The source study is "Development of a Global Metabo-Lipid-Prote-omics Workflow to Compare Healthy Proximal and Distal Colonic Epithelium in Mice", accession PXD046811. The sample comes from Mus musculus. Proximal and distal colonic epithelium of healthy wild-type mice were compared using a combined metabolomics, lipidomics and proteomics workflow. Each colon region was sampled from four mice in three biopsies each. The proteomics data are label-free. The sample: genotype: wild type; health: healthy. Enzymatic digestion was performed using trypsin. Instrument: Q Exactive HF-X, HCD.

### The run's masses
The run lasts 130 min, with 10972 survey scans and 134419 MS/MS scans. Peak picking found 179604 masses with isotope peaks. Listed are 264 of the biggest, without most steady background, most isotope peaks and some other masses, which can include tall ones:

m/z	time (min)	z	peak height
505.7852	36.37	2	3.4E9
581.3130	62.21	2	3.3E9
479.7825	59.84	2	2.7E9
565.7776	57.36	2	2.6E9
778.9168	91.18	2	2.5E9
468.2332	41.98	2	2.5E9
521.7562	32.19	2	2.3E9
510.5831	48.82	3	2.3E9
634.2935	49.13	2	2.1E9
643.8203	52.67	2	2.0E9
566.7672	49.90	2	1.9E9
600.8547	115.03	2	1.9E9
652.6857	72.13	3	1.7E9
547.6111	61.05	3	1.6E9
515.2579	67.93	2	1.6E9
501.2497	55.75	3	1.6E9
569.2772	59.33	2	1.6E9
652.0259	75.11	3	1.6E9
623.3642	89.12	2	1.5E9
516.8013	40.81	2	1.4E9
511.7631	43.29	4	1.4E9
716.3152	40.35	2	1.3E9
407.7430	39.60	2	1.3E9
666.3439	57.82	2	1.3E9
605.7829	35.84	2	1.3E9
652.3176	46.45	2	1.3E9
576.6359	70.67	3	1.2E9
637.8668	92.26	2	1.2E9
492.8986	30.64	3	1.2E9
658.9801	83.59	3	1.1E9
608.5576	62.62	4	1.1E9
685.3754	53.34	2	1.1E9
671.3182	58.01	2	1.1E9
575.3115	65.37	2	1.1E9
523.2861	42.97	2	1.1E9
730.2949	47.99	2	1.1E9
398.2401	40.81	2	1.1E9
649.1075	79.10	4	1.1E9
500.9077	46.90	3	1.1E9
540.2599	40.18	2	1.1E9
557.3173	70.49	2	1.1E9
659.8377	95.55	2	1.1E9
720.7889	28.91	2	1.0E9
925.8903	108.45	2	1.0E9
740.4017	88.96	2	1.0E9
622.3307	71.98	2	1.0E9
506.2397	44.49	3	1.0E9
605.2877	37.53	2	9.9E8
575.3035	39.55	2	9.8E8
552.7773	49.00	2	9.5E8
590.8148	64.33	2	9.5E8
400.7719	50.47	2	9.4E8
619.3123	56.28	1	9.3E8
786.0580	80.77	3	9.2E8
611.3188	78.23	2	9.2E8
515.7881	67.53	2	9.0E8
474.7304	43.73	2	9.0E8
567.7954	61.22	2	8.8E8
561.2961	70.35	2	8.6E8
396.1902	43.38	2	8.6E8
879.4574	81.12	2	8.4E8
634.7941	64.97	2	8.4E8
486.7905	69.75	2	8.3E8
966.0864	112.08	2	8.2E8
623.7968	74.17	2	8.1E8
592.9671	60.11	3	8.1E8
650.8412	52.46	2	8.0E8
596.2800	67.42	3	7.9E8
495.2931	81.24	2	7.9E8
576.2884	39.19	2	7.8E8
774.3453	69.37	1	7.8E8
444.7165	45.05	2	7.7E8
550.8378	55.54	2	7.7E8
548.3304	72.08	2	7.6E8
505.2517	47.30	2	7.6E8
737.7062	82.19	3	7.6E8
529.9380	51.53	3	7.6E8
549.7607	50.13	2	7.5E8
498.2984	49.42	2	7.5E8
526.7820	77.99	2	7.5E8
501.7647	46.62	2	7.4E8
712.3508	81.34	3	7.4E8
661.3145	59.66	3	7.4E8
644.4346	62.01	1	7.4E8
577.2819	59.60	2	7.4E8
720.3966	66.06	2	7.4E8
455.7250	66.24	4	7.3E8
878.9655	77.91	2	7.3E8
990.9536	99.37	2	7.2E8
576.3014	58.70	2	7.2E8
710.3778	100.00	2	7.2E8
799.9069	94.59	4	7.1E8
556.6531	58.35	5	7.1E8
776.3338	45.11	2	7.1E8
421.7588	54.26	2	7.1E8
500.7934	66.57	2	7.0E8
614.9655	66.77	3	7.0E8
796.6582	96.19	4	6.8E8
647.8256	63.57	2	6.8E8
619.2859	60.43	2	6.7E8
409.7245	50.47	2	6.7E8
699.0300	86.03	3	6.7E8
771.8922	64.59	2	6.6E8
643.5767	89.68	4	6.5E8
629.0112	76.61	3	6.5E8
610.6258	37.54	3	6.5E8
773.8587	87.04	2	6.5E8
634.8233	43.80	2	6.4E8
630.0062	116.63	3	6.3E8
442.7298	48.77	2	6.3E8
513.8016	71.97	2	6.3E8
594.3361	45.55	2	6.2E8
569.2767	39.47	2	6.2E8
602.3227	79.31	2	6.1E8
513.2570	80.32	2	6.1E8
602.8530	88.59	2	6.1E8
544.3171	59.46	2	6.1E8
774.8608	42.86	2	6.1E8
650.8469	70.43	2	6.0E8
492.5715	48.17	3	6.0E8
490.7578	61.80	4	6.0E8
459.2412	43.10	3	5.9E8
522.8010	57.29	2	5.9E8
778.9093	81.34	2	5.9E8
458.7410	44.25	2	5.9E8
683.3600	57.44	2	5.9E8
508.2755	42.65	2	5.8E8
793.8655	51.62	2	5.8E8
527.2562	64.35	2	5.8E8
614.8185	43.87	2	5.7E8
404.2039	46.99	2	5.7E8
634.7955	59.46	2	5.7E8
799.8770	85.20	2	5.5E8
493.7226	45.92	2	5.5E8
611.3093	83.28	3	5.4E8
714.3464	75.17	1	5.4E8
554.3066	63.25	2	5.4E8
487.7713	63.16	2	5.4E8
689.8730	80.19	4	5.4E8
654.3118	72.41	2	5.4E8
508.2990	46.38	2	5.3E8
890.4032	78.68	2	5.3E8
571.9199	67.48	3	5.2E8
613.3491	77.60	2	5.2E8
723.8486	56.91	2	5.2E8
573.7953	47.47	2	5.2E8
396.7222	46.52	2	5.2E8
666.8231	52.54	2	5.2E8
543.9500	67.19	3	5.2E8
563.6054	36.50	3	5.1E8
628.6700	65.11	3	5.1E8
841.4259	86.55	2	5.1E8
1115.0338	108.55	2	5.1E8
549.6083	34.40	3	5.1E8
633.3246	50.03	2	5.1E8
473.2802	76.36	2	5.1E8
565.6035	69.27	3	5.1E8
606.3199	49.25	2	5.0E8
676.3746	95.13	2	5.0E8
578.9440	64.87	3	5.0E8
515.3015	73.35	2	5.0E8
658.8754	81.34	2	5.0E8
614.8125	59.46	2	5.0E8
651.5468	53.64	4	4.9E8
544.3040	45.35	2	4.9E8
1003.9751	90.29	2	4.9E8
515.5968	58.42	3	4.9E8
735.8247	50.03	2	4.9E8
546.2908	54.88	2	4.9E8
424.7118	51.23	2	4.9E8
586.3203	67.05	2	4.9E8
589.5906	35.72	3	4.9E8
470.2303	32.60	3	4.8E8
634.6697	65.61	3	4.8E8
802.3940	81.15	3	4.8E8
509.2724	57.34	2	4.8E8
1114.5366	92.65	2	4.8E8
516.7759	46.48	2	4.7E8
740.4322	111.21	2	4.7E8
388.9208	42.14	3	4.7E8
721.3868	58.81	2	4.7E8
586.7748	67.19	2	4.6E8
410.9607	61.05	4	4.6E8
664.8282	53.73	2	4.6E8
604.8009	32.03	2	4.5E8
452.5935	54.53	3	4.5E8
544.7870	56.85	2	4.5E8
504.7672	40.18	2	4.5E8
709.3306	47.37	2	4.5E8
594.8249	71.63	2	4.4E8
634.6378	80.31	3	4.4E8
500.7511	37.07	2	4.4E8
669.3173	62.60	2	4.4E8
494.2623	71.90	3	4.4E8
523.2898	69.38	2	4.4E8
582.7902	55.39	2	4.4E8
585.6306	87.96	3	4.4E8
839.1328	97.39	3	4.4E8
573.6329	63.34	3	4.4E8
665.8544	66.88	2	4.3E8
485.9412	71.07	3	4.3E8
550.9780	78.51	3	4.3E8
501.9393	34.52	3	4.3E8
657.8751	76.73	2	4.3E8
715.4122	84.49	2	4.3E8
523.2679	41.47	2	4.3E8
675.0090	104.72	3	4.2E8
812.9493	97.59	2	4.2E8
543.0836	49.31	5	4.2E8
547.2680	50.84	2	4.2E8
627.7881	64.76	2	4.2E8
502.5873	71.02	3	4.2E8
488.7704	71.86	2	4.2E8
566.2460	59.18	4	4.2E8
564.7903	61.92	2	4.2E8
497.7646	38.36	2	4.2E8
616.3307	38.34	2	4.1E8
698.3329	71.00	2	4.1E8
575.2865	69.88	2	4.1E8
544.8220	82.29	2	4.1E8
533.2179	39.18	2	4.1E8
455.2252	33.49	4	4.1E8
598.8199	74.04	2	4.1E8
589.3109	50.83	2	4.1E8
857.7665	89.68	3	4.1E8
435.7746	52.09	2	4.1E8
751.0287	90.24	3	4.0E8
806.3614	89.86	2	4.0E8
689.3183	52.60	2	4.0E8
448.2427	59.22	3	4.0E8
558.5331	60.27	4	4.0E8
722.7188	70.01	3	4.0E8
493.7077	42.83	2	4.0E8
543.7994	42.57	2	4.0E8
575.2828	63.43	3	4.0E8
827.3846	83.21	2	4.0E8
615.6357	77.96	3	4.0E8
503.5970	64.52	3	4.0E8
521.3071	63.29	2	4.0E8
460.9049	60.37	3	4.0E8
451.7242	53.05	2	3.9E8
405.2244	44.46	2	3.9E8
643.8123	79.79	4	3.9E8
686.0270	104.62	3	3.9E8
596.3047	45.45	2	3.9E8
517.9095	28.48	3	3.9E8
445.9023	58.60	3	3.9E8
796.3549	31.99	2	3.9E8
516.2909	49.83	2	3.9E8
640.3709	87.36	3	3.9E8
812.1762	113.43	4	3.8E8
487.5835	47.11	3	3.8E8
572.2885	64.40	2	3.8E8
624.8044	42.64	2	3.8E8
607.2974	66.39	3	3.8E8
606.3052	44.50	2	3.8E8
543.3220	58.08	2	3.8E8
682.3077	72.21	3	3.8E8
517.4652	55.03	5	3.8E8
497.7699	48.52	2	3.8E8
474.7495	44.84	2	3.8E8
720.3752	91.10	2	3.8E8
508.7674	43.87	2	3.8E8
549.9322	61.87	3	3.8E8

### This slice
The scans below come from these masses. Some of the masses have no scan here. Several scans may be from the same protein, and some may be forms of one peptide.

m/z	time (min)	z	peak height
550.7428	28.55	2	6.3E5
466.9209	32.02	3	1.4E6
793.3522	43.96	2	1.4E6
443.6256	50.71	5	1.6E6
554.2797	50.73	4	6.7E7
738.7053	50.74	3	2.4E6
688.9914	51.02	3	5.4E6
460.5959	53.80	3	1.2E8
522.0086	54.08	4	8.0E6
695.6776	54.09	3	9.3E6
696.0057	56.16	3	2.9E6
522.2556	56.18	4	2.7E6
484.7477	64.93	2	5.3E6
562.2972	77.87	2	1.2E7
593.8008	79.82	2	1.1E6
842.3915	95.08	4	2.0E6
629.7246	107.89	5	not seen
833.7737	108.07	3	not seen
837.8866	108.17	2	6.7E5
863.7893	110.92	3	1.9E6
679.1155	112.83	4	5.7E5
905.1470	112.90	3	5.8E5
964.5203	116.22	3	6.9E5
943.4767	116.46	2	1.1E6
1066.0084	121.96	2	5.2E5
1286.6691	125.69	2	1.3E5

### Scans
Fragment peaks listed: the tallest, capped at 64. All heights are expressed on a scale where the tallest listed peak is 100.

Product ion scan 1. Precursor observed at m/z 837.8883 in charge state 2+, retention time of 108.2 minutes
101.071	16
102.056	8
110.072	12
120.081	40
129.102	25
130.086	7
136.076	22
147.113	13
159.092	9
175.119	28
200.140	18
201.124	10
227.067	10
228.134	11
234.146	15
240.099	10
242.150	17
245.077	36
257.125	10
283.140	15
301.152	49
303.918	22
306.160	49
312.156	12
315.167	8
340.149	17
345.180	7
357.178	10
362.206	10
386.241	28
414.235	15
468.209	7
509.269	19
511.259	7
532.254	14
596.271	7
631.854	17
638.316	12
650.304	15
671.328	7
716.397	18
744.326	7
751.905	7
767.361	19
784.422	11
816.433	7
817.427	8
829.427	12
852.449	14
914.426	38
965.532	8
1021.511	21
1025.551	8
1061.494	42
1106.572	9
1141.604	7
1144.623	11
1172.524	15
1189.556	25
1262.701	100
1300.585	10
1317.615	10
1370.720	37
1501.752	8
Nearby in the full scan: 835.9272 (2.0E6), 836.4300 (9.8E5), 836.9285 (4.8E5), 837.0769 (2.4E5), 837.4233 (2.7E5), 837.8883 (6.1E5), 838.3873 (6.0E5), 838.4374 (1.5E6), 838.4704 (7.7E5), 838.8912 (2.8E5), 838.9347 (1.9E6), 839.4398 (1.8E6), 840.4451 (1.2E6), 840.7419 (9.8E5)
Fragment assignments:
mz,ion
147.11,y1 +K
234.15,y2 +S
362.21,y3 +Q
509.27,y4 +F
638.32,y5 +E
767.36,y6 +E
914.43,y7 +F
1061.49,y8 +F
1189.56,y9 +Q
1317.62,y10 +Q
245.08,b2 +ED
129.10,y1-H2O
130.09,y1-NH3
345.18,y3-NH3
1172.52,y9-NH3
1300.59,y10-NH3
650.30,y10-H2O 2+
227.07,b2-H2O
340.15,b3-H2O
468.21,b4-H2O
596.27,b5-H2O
744.33,b6-NH3
102.06,a1
357.18,internal-DIQ
101.07,immonium Q
120.08,immonium F
Candidate: EDIQQFFEEFQSK (very strong)

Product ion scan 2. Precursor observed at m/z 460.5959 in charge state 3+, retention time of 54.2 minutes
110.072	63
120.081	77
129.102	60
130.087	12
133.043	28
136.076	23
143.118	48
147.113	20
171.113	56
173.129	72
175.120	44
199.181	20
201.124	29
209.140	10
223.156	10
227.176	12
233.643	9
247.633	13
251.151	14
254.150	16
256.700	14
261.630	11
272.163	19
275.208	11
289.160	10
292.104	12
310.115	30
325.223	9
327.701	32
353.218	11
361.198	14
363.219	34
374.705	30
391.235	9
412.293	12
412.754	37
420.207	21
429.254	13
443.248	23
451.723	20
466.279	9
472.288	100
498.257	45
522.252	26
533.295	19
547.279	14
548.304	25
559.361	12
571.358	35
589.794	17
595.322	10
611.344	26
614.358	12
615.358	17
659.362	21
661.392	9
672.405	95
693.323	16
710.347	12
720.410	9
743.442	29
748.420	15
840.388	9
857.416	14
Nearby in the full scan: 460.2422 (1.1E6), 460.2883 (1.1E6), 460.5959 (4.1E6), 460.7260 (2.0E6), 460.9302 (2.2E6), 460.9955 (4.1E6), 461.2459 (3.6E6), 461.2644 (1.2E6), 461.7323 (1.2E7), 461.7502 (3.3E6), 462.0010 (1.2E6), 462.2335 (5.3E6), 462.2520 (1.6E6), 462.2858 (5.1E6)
Fragment assignments:
mz,ion
147.11,y1 +K
420.21,y4 +SAD
533.30,y5 +L
693.32,y6 +C(cam)
840.39,y7 +F
129.10,b2 2+ +KK
130.09,y1-NH3
120.08,immonium F
133.04,immonium C(cam)
Candidate: KKAVIFC(cam)LSADK (moderate) / KAVIFC(cam)LSADKK (very weak)
The fragments do not clearly separate these candidates.
Another precursor seems to contribute: NRNHLLHVFDEYKR (4+, m/z 460.99): y1 175.12, y3 466.28, b4 522.25, y4 595.32, y5 710.35, b6 748.42, y6 857.42

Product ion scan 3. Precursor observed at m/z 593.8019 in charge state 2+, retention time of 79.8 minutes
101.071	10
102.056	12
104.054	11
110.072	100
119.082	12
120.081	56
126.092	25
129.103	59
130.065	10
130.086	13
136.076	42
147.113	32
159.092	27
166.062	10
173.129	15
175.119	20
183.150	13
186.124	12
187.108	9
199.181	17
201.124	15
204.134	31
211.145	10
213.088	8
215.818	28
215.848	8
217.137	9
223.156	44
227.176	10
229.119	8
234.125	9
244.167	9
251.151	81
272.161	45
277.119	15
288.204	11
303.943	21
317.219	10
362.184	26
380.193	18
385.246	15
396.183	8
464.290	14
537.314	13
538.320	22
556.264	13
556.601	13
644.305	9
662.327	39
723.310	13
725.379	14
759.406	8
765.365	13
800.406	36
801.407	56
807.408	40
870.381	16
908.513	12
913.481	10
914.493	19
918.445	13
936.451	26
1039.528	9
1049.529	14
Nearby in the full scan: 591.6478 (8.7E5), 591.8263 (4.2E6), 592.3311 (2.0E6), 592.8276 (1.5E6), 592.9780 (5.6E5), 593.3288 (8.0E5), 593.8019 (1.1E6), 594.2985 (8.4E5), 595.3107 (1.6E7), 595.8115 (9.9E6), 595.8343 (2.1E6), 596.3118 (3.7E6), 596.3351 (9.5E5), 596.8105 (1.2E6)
Fragment assignments:
mz,ion
147.11,y1 +K
204.13,y2 +G
317.22,y3 +L
464.29,y4 +F
807.41,y7 +PMD
936.45,y8 +E
1049.53,y9 +L
251.15,b2 +HL
380.19,b3 +E
723.31,b6 +PMD
870.38,b7 +F
129.10,y1-H2O
130.09,y1-NH3
186.12,y2-H2O
187.11,y2-NH3
918.45,y8-H2O
362.18,b3-H2O
223.16,a2
102.06,immonium E
104.05,immonium M
110.07,immonium H
120.08,immonium F
Candidate: HLEPMDFLGK (very strong)

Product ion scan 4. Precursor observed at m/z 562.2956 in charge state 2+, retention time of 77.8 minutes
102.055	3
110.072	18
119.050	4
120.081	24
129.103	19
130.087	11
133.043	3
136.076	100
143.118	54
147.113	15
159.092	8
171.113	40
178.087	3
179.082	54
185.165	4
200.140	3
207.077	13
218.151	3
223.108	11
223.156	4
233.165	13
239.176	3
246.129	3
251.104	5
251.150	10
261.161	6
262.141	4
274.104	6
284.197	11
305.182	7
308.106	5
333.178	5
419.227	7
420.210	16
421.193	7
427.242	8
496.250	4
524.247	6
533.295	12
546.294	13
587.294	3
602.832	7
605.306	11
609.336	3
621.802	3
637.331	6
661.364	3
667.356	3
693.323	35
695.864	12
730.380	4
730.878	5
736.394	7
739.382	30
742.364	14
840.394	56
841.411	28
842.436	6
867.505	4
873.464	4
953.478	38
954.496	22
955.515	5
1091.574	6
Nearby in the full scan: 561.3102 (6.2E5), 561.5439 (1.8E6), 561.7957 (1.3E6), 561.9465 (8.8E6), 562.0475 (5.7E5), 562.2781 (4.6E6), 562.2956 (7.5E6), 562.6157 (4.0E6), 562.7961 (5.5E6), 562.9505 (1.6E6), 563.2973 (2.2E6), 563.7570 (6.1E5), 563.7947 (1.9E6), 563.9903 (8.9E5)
Fragment assignments:
mz,ion
147.11,y1 +K
262.14,y2 +D
333.18,y3 +A
420.21,y4 +S
533.30,y5 +L
693.32,y6 +C(cam)
840.39,y7 +F
953.48,y8 +I
171.11,b2 +AV
284.20,b3 +I
129.10,y1-H2O
130.09,y1-NH3
143.12,a2
274.10,internal-SAD
421.19,internal-IFC(cam)
120.08,immonium F
133.04,immonium C(cam)
Candidate: AVIFC(cam)LSADK (very strong)

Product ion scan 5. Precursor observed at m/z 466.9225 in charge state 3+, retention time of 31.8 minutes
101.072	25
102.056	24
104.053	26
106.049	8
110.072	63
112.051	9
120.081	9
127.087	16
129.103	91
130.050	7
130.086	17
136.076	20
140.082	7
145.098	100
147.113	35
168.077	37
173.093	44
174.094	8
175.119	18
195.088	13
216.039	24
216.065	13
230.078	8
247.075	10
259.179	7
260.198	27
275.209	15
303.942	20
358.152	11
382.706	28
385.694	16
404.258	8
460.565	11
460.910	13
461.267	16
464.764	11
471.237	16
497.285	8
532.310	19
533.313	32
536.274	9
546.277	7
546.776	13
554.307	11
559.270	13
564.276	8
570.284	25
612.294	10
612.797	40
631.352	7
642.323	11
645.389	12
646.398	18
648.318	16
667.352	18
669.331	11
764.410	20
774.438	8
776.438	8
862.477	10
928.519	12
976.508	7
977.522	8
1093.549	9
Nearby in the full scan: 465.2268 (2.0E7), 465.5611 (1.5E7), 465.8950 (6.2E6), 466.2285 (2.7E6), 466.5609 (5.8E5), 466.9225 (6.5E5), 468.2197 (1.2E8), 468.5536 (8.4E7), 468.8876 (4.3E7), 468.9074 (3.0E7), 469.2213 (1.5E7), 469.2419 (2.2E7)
Fragment assignments:
mz,ion
147.11,y1 +K
260.20,y2 +L
774.44,y6
928.52,y8 +PG
464.76,y8 2+
631.35,y11 2+ +GYI
195.09,b2 +HG
358.15,b3 +Y
471.24,b4 +I
570.28,b10 2+
129.10,y1-H2O
130.09,y1-NH3
554.31,internal-PGKN(deam)R
669.33,internal-PGKN(deam)RD
110.07,immonium H
136.08,immonium Y
Candidate: HGYIPGKN(deam)RDLK (weak) / HGYIPGKNR(cit)DLK (very weak)
The doubt is over which residue is modified.

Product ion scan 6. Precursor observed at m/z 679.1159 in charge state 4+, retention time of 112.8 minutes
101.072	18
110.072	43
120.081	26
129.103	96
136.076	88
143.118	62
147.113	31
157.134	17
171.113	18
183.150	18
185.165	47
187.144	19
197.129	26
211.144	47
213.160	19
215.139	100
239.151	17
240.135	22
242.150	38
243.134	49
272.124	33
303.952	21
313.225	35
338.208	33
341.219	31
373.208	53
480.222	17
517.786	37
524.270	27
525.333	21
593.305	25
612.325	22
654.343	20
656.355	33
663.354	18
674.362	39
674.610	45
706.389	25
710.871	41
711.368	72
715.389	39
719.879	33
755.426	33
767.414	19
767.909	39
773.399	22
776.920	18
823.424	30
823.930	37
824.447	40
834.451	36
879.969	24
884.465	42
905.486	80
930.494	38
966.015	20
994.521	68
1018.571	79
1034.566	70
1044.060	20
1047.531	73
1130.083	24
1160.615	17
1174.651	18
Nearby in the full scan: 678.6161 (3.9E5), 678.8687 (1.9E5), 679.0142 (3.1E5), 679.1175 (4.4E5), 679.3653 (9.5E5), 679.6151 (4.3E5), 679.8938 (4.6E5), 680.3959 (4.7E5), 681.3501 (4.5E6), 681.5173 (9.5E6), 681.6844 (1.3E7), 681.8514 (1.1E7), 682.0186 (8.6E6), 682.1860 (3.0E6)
Fragment assignments:
mz,ion
147.11,y1 +K
373.21,y3 +PE
674.36,y6 +GML
715.39,y12 2+
823.42,y14 2+ +TD
879.97,y15 2+ +I
930.49,y16 2+ +T
966.02,y17 2+ +A
994.52,y18 2+ +G
663.35,y18 3+
1044.06,y19 2+ +V
1130.08,y21 2+ +GD
824.45,y23 3+ +LV
243.13,b2 +EI
129.10,y1-H2O
656.36,y6-H2O
755.43,y7-H2O
706.39,y12-H2O 2+
338.21,b3-H2O
215.14,a2
674.61,precursor-H2O 4+
272.12,internal-VGD
110.07,immonium H
120.08,immonium F
823.93,y14 2+ iso1
Candidate: EILVGDVGATITDPFKHFVGMLPEK (very strong)

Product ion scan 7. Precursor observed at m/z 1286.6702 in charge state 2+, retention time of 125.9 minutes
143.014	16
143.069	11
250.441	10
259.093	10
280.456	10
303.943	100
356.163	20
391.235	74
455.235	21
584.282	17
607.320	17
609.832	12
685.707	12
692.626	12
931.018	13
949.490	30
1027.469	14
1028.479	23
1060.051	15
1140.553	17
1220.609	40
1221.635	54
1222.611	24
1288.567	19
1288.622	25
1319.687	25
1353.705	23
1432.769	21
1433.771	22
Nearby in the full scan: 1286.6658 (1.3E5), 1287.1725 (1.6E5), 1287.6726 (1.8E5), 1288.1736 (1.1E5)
Fragment assignments:
mz,ion
391.24,y3 +PFK
607.32,y5 +TD
949.49,y9
1220.61,y12 +GDV
1319.69,y13 +V
1432.77,y14 +L
356.16,b3 +C(pyrocam)IV
455.24,b4 +V
584.28,b5 +E
1027.47,b9
1140.55,b10 +I
259.09,internal-EE
1433.77,y14 iso1
Candidate: C(pyrocam)IVVEEGKEILVGDVGATITDPFK (weak)

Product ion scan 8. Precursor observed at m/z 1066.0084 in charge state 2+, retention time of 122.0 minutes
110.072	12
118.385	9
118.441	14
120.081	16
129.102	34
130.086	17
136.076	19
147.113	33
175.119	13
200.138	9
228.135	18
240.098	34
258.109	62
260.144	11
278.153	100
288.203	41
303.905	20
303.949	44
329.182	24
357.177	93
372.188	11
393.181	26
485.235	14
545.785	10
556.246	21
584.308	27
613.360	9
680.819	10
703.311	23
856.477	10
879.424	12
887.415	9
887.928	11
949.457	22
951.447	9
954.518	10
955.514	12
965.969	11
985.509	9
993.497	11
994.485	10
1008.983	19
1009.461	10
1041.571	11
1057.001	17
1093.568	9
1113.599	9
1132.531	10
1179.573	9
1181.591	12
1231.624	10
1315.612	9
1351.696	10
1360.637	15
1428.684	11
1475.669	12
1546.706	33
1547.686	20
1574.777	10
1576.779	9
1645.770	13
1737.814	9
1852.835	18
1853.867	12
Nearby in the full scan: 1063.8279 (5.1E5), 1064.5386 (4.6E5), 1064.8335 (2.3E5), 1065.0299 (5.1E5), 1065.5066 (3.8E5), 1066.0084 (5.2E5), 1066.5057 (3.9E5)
Fragment assignments:
mz,ion
147.11,y1 +K
278.15,y2 +M
393.18,y3 +D
556.25,y4 +Y
703.31,y5 +F
1132.53,y8 +C(cam)RI
1360.64,y10 +EV
680.82,y10 2+
1475.67,y11 +D
1546.71,y12 +A
1645.77,y13 +V
887.42,y14 2+ +Q
1008.98,y17 2+ +SGV
1315.61,b12
1428.68,b13 +I
1853.87,b16 +FYD
129.10,y1-H2O
130.09,y1-NH3
260.14,y2-H2O
1057.00,precursor-H2O 2+
372.19,internal-SGVQ
120.08,immonium F
136.08,immonium Y
Candidate: (carb)-ASGVQVADEVC(cam)RIFYDMK (strong)

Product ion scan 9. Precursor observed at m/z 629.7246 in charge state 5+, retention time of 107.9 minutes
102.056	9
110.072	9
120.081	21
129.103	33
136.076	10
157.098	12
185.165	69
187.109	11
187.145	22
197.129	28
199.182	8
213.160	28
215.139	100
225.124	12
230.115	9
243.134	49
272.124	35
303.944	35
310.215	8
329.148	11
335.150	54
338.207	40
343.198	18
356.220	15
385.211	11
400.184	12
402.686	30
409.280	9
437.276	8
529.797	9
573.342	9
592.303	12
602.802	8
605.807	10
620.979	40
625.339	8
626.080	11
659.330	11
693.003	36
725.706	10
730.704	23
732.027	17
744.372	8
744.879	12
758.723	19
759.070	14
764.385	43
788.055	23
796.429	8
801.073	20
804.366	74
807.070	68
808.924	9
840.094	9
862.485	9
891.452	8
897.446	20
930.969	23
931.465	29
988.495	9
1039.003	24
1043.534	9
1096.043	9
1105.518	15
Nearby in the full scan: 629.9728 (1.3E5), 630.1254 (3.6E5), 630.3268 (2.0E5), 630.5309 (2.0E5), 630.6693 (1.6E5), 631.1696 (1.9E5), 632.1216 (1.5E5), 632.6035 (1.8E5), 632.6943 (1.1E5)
Against scan 6, this peptide measures about 431.15 Da heavier. The peaks in common include that scan's b2. Moved by the same mass, divided by the ion's charge: that scan's y3 to 804.37 (y6 here), y6 to 1105.52 (y9 here), y12 2+ to 930.97 (y15 2+ here), y14 2+ to 1039.00 (y17 2+ here), y18 3+ to 807.07 (y21 3+ here).
Fragment assignments:
mz,ion
335.15,y2 +C(cam)R
804.37,y6
402.69,y6 2+
1105.52,y9 +GML
602.80,y10 2+ +V
930.97,y15 2+
620.98,y15 3+
988.50,y16 2+ +D
659.33,y16 3+
1039.00,y17 2+ +T
693.00,y17 3+
730.70,y18 3+ +I
764.39,y19 3+ +T
788.06,y20 3+ +A
807.07,y21 3+ +G
840.09,y22 3+ +V
897.45,y24 3+ +GD
243.13,b2 +EI
356.22,b3 +L
225.12,b2-H2O
338.21,b3-H2O
437.28,b4-H2O
102.06,a1
215.14,a2
129.10,internal-VG-CO
157.10,internal-VG
185.17,internal-LV-CO
213.16,internal-LV
230.12,internal-GAT
272.12,internal-VGD
329.15,internal-GDVG
343.20,internal-GATI
385.21,internal-LVGD
110.07,immonium H
120.08,immonium F
931.47,y15 2+ iso1
Candidate: EILVGDVGATITDPFKHFVGMLPEKDC(cam)R (very strong)

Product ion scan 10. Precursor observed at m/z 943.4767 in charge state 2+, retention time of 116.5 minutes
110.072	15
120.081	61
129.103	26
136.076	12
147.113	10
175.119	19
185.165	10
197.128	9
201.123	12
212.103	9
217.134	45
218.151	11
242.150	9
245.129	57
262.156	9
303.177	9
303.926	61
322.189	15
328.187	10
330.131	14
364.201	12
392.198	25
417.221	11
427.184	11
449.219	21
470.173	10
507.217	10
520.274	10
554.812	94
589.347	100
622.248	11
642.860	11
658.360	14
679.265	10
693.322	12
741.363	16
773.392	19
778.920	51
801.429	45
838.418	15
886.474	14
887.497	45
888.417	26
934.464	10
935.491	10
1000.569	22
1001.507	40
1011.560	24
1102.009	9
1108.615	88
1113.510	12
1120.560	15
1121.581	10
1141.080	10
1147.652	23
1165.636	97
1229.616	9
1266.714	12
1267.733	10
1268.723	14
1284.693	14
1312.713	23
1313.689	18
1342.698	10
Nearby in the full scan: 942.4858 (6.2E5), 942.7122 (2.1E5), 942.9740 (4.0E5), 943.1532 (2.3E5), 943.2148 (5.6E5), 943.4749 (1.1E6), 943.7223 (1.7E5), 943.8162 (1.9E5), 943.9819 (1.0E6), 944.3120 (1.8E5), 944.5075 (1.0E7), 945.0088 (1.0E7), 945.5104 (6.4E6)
Fragment assignments:
mz,ion
175.12,y1 +R
322.19,y2 +F
589.35,y5 +PAV
801.43,y7 +PD
1011.56,y9 +PL
1108.62,y10 +P
554.81,y10 2+
1165.64,y11 +G
1312.71,y12 +F
778.92,y14 2+ +PF
330.13,b3 +DDV
427.18,b4 +P
197.13,internal-VP
217.13,internal-PF-CO
245.13,internal-PF
392.20,internal-PFF
449.22,internal-PFFG
120.08,immonium F
Candidate: DDVPFFGPPLPDPAVFR (very strong)

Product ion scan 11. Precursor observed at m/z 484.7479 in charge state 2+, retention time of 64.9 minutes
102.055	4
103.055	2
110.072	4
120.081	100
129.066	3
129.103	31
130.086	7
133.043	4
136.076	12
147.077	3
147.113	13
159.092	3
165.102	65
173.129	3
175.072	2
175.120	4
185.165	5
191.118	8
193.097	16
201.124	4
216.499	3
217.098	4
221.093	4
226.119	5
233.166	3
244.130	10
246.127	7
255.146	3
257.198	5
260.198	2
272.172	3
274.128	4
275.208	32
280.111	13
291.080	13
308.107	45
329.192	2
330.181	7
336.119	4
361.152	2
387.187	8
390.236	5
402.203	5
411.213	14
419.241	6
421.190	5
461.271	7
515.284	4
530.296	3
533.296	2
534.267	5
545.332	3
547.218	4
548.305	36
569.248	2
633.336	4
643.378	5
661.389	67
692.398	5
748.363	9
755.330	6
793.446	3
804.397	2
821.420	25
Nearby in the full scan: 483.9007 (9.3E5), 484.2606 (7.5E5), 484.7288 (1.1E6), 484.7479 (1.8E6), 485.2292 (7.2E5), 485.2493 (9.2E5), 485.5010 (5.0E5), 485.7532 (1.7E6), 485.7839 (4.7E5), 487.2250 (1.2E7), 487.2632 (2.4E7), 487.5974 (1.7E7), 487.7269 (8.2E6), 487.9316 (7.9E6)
Fragment assignments:
mz,ion
147.11,y1 +K
275.21,y2 +K
390.24,y3 +D
461.27,y4 +A
548.31,y5 +S
661.39,y6 +L
821.42,y7 +C(cam)
411.21,y7 2+
308.11,b2 +FC(cam)
421.19,b3 +L
129.10,y1-H2O
130.09,y1-NH3
257.20,y2-H2O
530.30,y5-H2O
643.38,y6-H2O
804.40,y7-NH3
280.11,a2
173.13,internal-LS-CO
201.12,internal-LS
244.13,internal-DK
361.15,internal-C(cam)LS
387.19,internal-LSAD
120.08,immonium F
133.04,immonium C(cam)
Candidate: FC(cam)LSADKK (very strong)

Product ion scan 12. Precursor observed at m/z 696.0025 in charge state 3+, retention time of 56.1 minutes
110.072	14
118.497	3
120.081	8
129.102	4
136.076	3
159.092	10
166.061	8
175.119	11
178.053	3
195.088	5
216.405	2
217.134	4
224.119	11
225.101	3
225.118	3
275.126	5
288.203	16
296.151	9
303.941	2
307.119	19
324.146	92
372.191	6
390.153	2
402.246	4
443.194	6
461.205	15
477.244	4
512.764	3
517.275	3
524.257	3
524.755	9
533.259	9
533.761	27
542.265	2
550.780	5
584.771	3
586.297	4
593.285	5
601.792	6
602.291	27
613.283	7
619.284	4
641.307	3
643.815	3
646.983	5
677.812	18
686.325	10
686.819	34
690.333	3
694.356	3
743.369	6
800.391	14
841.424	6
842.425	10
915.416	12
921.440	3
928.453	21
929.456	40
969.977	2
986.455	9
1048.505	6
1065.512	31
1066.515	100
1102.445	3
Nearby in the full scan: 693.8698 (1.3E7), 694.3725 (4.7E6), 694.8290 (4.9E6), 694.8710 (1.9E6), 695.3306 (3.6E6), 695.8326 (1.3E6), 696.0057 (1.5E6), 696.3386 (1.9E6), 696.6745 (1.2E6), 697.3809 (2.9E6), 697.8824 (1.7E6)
Fragment assignments:
mz,ion
175.12,y1 +R
402.25,y3 +LN
517.28,y4 +D
743.37,y6 +PE
372.19,y6 2+
800.39,y7 +G
915.42,y8 +N(deam)
986.46,y9 +A
921.44,y16 2+
969.98,y17 2+ +P
646.98,y17 3+
550.78,b9 2+
586.30,b10 2+ +A
643.82,b11 2+ +N(deam)
542.27,b9-NH3 2+
217.13,a2
690.33,precursor-NH3 3+
110.07,immonium H
120.08,immonium F
136.08,immonium Y
Candidate: FPGIKHEYQAN(deam)GPEDLNR (strong)

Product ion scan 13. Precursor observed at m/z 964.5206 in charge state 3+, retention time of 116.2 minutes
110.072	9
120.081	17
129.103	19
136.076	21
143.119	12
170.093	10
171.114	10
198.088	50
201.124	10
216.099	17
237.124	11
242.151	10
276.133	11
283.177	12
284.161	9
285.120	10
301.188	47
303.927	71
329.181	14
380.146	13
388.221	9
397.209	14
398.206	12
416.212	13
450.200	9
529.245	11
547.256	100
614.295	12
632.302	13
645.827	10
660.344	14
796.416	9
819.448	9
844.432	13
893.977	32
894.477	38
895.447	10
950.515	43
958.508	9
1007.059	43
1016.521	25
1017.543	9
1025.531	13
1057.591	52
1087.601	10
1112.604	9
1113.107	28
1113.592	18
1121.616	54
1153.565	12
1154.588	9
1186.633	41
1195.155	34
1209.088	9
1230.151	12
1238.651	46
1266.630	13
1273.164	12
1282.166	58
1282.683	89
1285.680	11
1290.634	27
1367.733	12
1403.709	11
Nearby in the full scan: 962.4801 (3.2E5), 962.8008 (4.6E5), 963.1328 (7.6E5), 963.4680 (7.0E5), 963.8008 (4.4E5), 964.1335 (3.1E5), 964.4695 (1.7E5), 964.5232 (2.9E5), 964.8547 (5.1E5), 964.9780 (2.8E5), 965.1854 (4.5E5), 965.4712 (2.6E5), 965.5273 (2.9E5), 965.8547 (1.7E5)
Fragment assignments:
mz,ion
397.21,y3 +SYK
796.42,y7
1025.53,y9 +TQ
1153.57,y10 +Q
1290.63,y11 +H
645.83,y11 2+
1403.71,y12 +L
893.98,y16 2+
950.52,y17 2+ +L
1007.06,y18 2+ +L
1057.59,y19 2+ +T
1121.62,y20 2+ +Q
1195.16,y21 2+ +F
1238.65,y22 2+ +S
1282.17,y23 2+ +S
216.10,b3 +GTG
329.18,b4 +L
416.21,b5 +S
129.10,y1-H2O
1112.60,y20-H2O 2+
1113.11,y20-NH3 2+
1186.63,y21-NH3 2+
1230.15,y22-NH3 2+
1273.16,y23-H2O 2+
198.09,b3-H2O
398.21,b5-H2O
632.30,b7-H2O
1282.68,b25-H2O 2+
301.19,a4
388.22,a5
958.51,precursor-H2O 3+
143.12,internal-GL-CO
171.11,internal-GL
201.12,internal-LS
242.15,internal-QL
276.13,internal-FQ
110.07,immonium H
120.08,immonium F
136.08,immonium Y
894.48,y16 2+ iso1
Candidate: GTGLSSFQTLLAQALLHQTQTGQLSYK (strong)
Another precursor seems to contribute: TYDTYVGIGWLIPGMDK (2+, m/z 964.98): b3 380.15, y4 450.20, y5 547.26, y9 1016.52

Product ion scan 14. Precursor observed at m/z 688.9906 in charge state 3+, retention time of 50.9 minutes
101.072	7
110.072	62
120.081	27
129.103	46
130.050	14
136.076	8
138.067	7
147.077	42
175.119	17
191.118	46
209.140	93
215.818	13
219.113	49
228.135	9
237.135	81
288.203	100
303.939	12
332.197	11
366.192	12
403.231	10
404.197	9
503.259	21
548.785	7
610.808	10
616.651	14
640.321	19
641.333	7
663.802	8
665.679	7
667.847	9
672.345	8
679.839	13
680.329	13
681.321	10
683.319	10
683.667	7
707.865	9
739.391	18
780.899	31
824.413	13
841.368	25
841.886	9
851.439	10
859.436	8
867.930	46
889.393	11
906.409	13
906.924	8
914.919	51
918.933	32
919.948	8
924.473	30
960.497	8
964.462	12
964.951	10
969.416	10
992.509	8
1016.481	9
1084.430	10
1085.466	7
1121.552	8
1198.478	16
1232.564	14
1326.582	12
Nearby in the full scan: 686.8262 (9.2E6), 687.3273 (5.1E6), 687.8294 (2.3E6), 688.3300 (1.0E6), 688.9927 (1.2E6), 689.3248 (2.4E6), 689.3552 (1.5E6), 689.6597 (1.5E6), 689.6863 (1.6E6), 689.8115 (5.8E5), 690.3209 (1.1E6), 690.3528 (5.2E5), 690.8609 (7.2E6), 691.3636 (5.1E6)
Fragment assignments:
mz,ion
175.12,y1 +R
288.20,y2 +I
403.23,y3 +D
681.32,y5 +YD
969.42,y7 +QC(cam)
1084.43,y8 +D
1198.48,y9 +N
1326.58,y10 +K
663.80,y10 2+
841.37,y14 2+
914.92,y15 2+ +F
964.46,y16 2+ +V
237.14,b2 +HV
640.32,b6
739.39,b7 +V
548.79,b10 2+ +KND
889.39,b15 2+
906.41,y15-NH3 2+
366.19,b3-H2O
209.14,a2
683.32,precursor-NH3 3+
101.07,immonium Q
110.07,immonium H
120.08,immonium F
136.08,immonium Y
Candidate: HVFGQAVKNDQC(cam)YDDIR (very strong)

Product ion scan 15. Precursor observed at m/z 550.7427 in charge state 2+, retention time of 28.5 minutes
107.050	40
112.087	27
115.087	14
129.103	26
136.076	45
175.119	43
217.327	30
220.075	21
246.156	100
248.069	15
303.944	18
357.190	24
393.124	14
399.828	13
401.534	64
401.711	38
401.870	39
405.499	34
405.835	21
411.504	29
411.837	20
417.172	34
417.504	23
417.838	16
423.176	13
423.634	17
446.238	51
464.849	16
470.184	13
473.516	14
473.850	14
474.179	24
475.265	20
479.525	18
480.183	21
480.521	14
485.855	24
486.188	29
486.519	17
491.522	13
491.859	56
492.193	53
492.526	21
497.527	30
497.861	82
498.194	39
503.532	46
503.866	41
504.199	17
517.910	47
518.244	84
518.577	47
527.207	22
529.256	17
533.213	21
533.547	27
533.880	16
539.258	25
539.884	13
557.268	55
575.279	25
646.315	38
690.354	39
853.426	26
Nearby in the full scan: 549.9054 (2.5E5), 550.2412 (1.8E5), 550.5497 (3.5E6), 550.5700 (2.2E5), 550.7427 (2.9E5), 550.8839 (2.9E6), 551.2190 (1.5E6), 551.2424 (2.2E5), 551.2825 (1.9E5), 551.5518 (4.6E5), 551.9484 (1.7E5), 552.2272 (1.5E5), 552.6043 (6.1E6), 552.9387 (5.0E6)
Fragment assignments:
mz,ion
175.12,y1 +R
475.27,y5
690.35,y7 +SQ
853.43,y8 +Y
248.07,b2 +C(cam)S
393.12,b3-H2O
220.08,a2
112.09,immonium R-NH3
136.08,immonium Y
Candidate: C(cam)SYSQGSVGR (strong)

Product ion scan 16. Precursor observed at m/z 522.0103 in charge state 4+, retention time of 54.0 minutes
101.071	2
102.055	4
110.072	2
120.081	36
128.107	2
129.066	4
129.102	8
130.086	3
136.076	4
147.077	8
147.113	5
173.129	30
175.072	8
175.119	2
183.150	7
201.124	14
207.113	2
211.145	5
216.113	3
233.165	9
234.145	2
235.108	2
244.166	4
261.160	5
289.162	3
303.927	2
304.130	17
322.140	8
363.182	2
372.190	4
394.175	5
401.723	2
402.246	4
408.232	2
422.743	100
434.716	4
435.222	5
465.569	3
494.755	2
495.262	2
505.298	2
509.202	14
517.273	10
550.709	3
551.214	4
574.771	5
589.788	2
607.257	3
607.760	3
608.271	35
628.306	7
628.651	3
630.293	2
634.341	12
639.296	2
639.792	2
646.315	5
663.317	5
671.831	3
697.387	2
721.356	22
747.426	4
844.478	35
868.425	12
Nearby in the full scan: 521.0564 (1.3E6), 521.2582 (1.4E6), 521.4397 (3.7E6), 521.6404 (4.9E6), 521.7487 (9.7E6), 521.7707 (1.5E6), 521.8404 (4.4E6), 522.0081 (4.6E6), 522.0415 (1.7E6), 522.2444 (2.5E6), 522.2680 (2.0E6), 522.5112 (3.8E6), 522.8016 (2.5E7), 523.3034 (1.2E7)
Relative to scan 12, the neutral mass is about 0.97 Da lighter. The peaks in common include that scan's y1, y3, y4 and y6 2+.
Fragment assignments:
mz,ion
175.12,y1 +R
289.16,y2 +N
402.25,y3 +L
517.27,y4 +D
646.32,y5 +E
372.19,y6 2+ +P
671.83,b12 2+
628.31,y5-H2O
363.18,y6-H2O 2+
630.29,y11-NH3 2+
663.32,b12-NH3 2+
101.07,immonium Q
102.06,immonium E
110.07,immonium H
120.08,immonium F
136.08,immonium Y
Candidate: FPGIKHEYQANGPEDLNR (strong)
Another precursor seems to contribute: SSFLVDC(cam)SK (2+, m/z 521.75): y1 147.11, b2 175.07, y2 234.15, b3 322.14, y3 394.18, b4 435.22, y4 509.20, y5 608.27, y6 721.36, y7 868.43

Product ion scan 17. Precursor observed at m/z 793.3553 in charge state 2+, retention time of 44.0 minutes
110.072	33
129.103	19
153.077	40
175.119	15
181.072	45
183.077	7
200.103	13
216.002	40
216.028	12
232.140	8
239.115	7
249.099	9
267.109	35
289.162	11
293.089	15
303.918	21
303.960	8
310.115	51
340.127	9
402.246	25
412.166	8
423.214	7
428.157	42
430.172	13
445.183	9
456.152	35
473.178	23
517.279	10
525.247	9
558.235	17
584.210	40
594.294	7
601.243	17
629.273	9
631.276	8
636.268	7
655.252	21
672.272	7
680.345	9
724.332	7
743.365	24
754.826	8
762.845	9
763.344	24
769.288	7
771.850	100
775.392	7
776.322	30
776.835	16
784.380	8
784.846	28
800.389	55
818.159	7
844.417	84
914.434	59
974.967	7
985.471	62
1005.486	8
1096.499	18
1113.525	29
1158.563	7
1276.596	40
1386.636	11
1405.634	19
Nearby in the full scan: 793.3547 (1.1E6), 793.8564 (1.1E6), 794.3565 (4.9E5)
Compared with scan 16, this peptide measures about 499.32 Da lighter. Recurring here: that scan's y1, y2 and y3.
Fragment assignments:
mz,ion
175.12,y1 +R
289.16,y2 +N
402.25,y3 +L
743.37,y6 +PED
800.39,y7 +G
914.43,y8 +N
985.47,y9 +A
1113.53,y10 +Q
1276.60,y11 +Y
1405.63,y12 +E
181.07,b1 +(carb)-H
310.12,b2 +E
473.18,b3 +Y
672.27,b5 +QA
1096.50,y10-NH3
584.21,b4-NH3
655.25,b5-NH3
769.29,b6-NH3
153.08,a1
445.18,a3
784.85,precursor-NH3 2+
200.10,internal-QA
110.07,immonium H
Candidate: (carb)-HEYQANGPEDLNR (strong)

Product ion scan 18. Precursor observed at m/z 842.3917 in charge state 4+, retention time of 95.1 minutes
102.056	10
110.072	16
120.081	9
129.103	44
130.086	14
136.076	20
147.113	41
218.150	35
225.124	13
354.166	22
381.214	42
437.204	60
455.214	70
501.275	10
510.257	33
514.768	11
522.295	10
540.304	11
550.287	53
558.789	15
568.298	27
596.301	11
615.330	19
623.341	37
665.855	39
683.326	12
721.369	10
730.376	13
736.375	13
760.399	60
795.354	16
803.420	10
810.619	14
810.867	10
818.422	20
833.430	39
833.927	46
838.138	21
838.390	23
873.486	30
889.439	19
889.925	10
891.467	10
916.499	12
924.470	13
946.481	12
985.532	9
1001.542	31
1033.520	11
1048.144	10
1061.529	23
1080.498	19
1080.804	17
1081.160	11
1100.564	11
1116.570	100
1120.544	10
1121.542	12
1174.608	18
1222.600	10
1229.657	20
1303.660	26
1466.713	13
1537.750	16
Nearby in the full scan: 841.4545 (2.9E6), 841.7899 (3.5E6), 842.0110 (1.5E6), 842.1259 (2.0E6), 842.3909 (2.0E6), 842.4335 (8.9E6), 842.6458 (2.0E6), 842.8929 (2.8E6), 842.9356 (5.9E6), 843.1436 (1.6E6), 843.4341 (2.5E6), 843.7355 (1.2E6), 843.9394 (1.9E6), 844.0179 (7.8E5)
Fragment assignments:
mz,ion
147.11,y1 +K
985.53,y8
1100.56,y9 +D
889.44,y14 2+
891.47,b8
514.77,b9 2+ +H
795.35,b14 2+
129.10,y1-H2O
130.09,y1-NH3
838.14,precursor-NH3 4+
102.06,immonium E
110.07,immonium H
120.08,immonium F
136.08,immonium Y
838.39,precursor-NH3 4+ iso1
Candidate: KPFGNSLFHMEDGEPYC(cam)EKDYINLFSTK (weak)
Another precursor seems to contribute: QLLHNFPPDQLTSSGAPFWSGPK (3+, m/z 842.09): y6 721.37, y7 818.42, y9 946.48, y11 1120.54

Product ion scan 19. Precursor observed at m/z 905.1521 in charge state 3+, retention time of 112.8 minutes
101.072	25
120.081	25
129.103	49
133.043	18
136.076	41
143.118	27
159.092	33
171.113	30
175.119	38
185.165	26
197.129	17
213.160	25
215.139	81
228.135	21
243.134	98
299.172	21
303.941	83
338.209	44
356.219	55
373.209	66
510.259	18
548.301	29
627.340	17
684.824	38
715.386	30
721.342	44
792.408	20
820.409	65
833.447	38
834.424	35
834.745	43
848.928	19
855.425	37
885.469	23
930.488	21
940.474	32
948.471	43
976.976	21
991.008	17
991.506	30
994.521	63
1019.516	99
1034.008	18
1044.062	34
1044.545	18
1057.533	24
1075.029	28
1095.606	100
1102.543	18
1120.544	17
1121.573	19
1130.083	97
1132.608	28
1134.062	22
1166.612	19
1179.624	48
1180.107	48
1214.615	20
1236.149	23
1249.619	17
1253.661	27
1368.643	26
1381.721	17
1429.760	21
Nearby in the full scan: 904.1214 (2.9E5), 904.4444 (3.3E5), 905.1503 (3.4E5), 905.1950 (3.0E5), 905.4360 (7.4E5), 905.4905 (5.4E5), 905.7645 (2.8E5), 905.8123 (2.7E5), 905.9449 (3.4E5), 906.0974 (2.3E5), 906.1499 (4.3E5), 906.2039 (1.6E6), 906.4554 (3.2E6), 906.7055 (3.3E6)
Same neutral mass as scan 6, in a different charge state and at about the same time. Recurring here: scan 6's b2, y3, y12 2+, y16 2+, y18 2+, y19 2+ and y21 2+.
Fragment assignments:
mz,ion
373.21,y3 +PEK
1057.53,y9
1429.76,y12 +PFK
715.39,y12 2+
930.49,y16 2+
994.52,y18 2+ +GA
1044.06,y19 2+ +V
1130.08,y21 2+ +GD
1179.62,y22 2+ +V
1236.15,y23 2+ +L
243.13,b2 +EI
356.22,b3 +L
627.34,b6 +VGD
1381.72,b14
129.10,y1-H2O
1121.57,y21-NH3 2+
338.21,b3-H2O
215.14,a2
228.14,internal-VGA
120.08,immonium F
Candidate: EILVGDVGATITDPFKHFVGMLPEK (strong)

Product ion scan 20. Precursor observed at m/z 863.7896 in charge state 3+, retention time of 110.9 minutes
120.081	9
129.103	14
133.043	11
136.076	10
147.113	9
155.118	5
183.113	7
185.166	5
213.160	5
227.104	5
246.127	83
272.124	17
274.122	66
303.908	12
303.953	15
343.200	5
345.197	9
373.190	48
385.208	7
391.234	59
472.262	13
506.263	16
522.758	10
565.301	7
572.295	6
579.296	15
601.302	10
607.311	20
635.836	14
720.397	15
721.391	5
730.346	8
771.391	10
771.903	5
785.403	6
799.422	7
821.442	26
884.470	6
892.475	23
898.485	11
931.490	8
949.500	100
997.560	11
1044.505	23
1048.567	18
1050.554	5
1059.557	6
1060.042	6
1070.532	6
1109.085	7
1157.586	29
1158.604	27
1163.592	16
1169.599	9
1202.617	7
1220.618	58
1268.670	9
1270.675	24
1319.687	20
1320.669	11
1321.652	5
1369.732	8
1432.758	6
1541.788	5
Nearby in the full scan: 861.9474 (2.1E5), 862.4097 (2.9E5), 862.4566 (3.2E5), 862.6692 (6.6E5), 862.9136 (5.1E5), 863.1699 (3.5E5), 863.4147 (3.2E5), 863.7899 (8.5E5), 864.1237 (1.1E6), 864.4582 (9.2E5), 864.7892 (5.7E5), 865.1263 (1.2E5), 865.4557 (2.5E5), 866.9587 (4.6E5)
Fragment assignments:
mz,ion
147.11,y1 +K
391.23,y3 +PF
506.26,y4 +D
607.31,y5 +T
720.40,y6 +I
821.44,y7 +T
892.48,y8 +A
949.50,y9 +G
1048.57,y10 +V
1163.59,y11 +D
1220.62,y12 +G
1319.69,y13 +V
1432.76,y14 +L
1059.56,y20 2+
1109.09,y21 2+ +V
1158.60,y22 2+ +V
274.12,b2 +C(cam)I
373.19,b3 +V
472.26,b4 +V
601.30,b5 +E
730.35,b6 +E
1044.51,b9 +GKE
522.76,b9 2+
1157.59,b10 +I
579.30,b10 2+
1270.68,b11 +L
635.84,b11 2+
1369.73,b12 +V
1541.79,b14 +GD
771.39,b14 2+
129.10,y1-H2O
931.49,y9-H2O
1202.62,y12-H2O
1050.55,y20-H2O 2+
133.04,a1
246.13,a2
345.20,a3
185.17,internal-IV-CO
213.16,internal-IV
272.12,internal-VGD
343.20,internal-GATI
385.21,internal-LVGD
120.08,immonium F
Candidate: C(cam)IVVEEGKEILVGDVGATITDPFK (very strong)

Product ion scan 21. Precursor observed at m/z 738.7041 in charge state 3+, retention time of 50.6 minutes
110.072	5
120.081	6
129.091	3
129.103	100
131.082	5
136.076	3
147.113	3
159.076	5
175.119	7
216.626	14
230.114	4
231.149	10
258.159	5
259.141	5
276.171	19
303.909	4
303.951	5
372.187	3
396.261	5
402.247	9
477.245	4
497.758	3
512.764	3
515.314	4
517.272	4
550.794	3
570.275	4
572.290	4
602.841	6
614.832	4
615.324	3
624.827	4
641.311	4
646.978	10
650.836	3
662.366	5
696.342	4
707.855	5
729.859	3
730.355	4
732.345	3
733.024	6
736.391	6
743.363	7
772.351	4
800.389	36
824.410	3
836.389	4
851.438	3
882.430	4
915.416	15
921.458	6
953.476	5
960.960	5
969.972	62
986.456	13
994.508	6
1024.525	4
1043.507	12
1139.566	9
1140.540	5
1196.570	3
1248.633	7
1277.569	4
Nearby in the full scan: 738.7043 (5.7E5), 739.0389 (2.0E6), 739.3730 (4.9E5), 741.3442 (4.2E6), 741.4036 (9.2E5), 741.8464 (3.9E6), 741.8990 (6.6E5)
Against scan 12, the neutral mass is about 128.10 Da heavier. Recurring here: that scan's y6, y6 2+, y7, y8, y9, y16 2+, y17 2+ and y17 3+. Shifted by that mass, divided by the ion's charge: scan 12's b9 2+ to 614.83 (b10 2+ here), b11 2+ to 707.86 (b12 2+ here).
Fragment assignments:
mz,ion
175.12,y1 +R
402.25,y3 +LN
517.27,y4 +D
259.14,y4 2+
743.36,y6 +PE
372.19,y6 2+
800.39,y7 +G
915.42,y8 +N(deam)
986.46,y9 +A
1277.57,y11 +YQ
772.35,y13 2+ +HE
836.39,y14 2+ +K
921.46,y16 2+ +GI
969.97,y17 2+ +P
646.98,y17 3+
1043.51,y18 2+ +F
276.17,b2 +KF
550.79,b9 2+
614.83,b10 2+ +Q
707.86,b12 2+ +AN(deam)
960.96,y17-H2O 2+
258.16,b2-H2O
733.02,precursor-NH3 3+
396.26,internal-PGIK
662.37,internal-PGIKHE
110.07,immonium H
120.08,immonium F
136.08,immonium Y
Candidate: KFPGIKHEYQAN(deam)GPEDLNR (very strong)

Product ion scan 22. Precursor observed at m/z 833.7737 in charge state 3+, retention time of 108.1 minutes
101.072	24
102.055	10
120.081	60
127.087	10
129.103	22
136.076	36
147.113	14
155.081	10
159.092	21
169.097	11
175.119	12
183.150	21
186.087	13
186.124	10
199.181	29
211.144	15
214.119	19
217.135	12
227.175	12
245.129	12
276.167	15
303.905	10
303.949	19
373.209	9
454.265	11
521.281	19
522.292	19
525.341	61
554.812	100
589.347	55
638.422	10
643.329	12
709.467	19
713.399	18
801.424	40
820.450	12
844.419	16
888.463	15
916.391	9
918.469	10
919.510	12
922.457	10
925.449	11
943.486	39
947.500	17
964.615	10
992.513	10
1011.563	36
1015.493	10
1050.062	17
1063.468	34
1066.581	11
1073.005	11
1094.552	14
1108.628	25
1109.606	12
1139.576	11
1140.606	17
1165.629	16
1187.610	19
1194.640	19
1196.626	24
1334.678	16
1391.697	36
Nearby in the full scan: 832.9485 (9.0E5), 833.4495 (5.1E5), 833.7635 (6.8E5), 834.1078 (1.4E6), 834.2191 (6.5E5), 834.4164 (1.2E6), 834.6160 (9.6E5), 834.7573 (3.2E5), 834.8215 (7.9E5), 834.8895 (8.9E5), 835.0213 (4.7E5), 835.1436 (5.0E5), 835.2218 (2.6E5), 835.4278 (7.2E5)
Against scan 10, this peptide measures about 613.36 Da heavier. Shared peaks include scan 10's y1, y5, y7, y9, y10 2+ and y11. Shifted by that mass: that scan's b3 to 943.49 (b9 here).
Fragment assignments:
mz,ion
175.12,y1 +R
589.35,y5
801.42,y7 +PD
1011.56,y9 +PL
554.81,y10 2+ +P
1165.63,y11 +G
844.42,b8
943.49,b9 +V
1187.61,b11 +PF
1334.68,b12 +F
1391.70,b13 +G
169.10,b2-H2O
643.33,internal-PFFGPP
120.08,immonium F
Candidate: VSVTARDDVPFFGPPLPDPAVFR (strong)

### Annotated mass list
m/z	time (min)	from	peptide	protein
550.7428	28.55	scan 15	C(cam)SYSQGSVGR	Ubr7
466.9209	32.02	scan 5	HGYIPGKN(deam)RDLK (site uncertain)	Coro1c
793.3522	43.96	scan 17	(carb)-HEYQANGPEDLNR	Dstn
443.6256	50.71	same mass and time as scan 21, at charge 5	KFPGIKHEYQAN(deam)GPEDLNR	Dstn
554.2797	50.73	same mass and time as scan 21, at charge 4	KFPGIKHEYQAN(deam)GPEDLNR	Dstn
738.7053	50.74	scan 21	KFPGIKHEYQAN(deam)GPEDLNR	Dstn
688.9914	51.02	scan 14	HVFGQAVKNDQC(cam)YDDIR	Coro1c
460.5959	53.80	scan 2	KKAVIFC(cam)LSADK (uncertain)	Dstn, if the peptide is right
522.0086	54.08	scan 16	FPGIKHEYQANGPEDLNR	Dstn
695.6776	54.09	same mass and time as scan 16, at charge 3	FPGIKHEYQANGPEDLNR	Dstn
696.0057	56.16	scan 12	FPGIKHEYQAN(deam)GPEDLNR	Dstn
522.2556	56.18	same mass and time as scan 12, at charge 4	FPGIKHEYQAN(deam)GPEDLNR	Dstn
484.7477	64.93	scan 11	FC(cam)LSADKK	Dstn
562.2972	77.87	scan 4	AVIFC(cam)LSADK	Dstn
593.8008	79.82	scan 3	HLEPMDFLGK	Noxa1
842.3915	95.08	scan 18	KPFGNSLFHMEDGEPYC(cam)EKDYINLFSTK (uncertain)	Ldb3, if the peptide is right
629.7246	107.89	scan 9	EILVGDVGATITDPFKHFVGMLPEKDC(cam)R	Dstn
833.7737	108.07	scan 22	VSVTARDDVPFFGPPLPDPAVFR	Rap1gap
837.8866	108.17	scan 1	EDIQQFFEEFQSK	Ubr7
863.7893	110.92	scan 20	C(cam)IVVEEGKEILVGDVGATITDPFK	Dstn
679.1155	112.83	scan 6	EILVGDVGATITDPFKHFVGMLPEK	Dstn
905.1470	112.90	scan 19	EILVGDVGATITDPFKHFVGMLPEK	Dstn
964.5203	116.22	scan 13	GTGLSSFQTLLAQALLHQTQTGQLSYK	Noxa1
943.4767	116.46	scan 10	DDVPFFGPPLPDPAVFR	Rap1gap
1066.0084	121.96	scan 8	(carb)-ASGVQVADEVC(cam)RIFYDMK	Dstn
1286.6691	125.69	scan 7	C(pyrocam)IVVEEGKEILVGDVGATITDPFK (only a guess)	Dstn, if the peptide is right

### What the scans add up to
- Scans 1 and 15: 2 peptides of Putative E3 ubiquitin-protein ligase UBR7 (Ubr7, Q8BU04). These scans cover residues 46-55 and 400-412 of its 425 residues.
- Scans 3 and 13: 2 peptides of NADPH oxidase activator 1 (Noxa1, Q8CJ00). These scans cover residues 193-202 and 301-327 of its 444 residues.
- Scans 4, 6, 8, 9, 11, 12, 16, 17, 19, 20 and 21: 9 peptides of Destrin (Dstn, Q9R0P5). These scans cover residues 2-19, 35-81 and 127-145 of its 165 residues. Scans 2 and 7 may belong here too.
- Scans 5 and 14: 2 peptides of Coronin-1C (Coro1c, Q9WUM4). These scans cover residues 12-28 and 392-403 of its 474 residues.
- Scans 10 and 22: 2 peptides of Rap1 GTPase-activating protein 1 (Rap1gap, A2ALS5). These scans cover residues 334-356 of its 663 residues.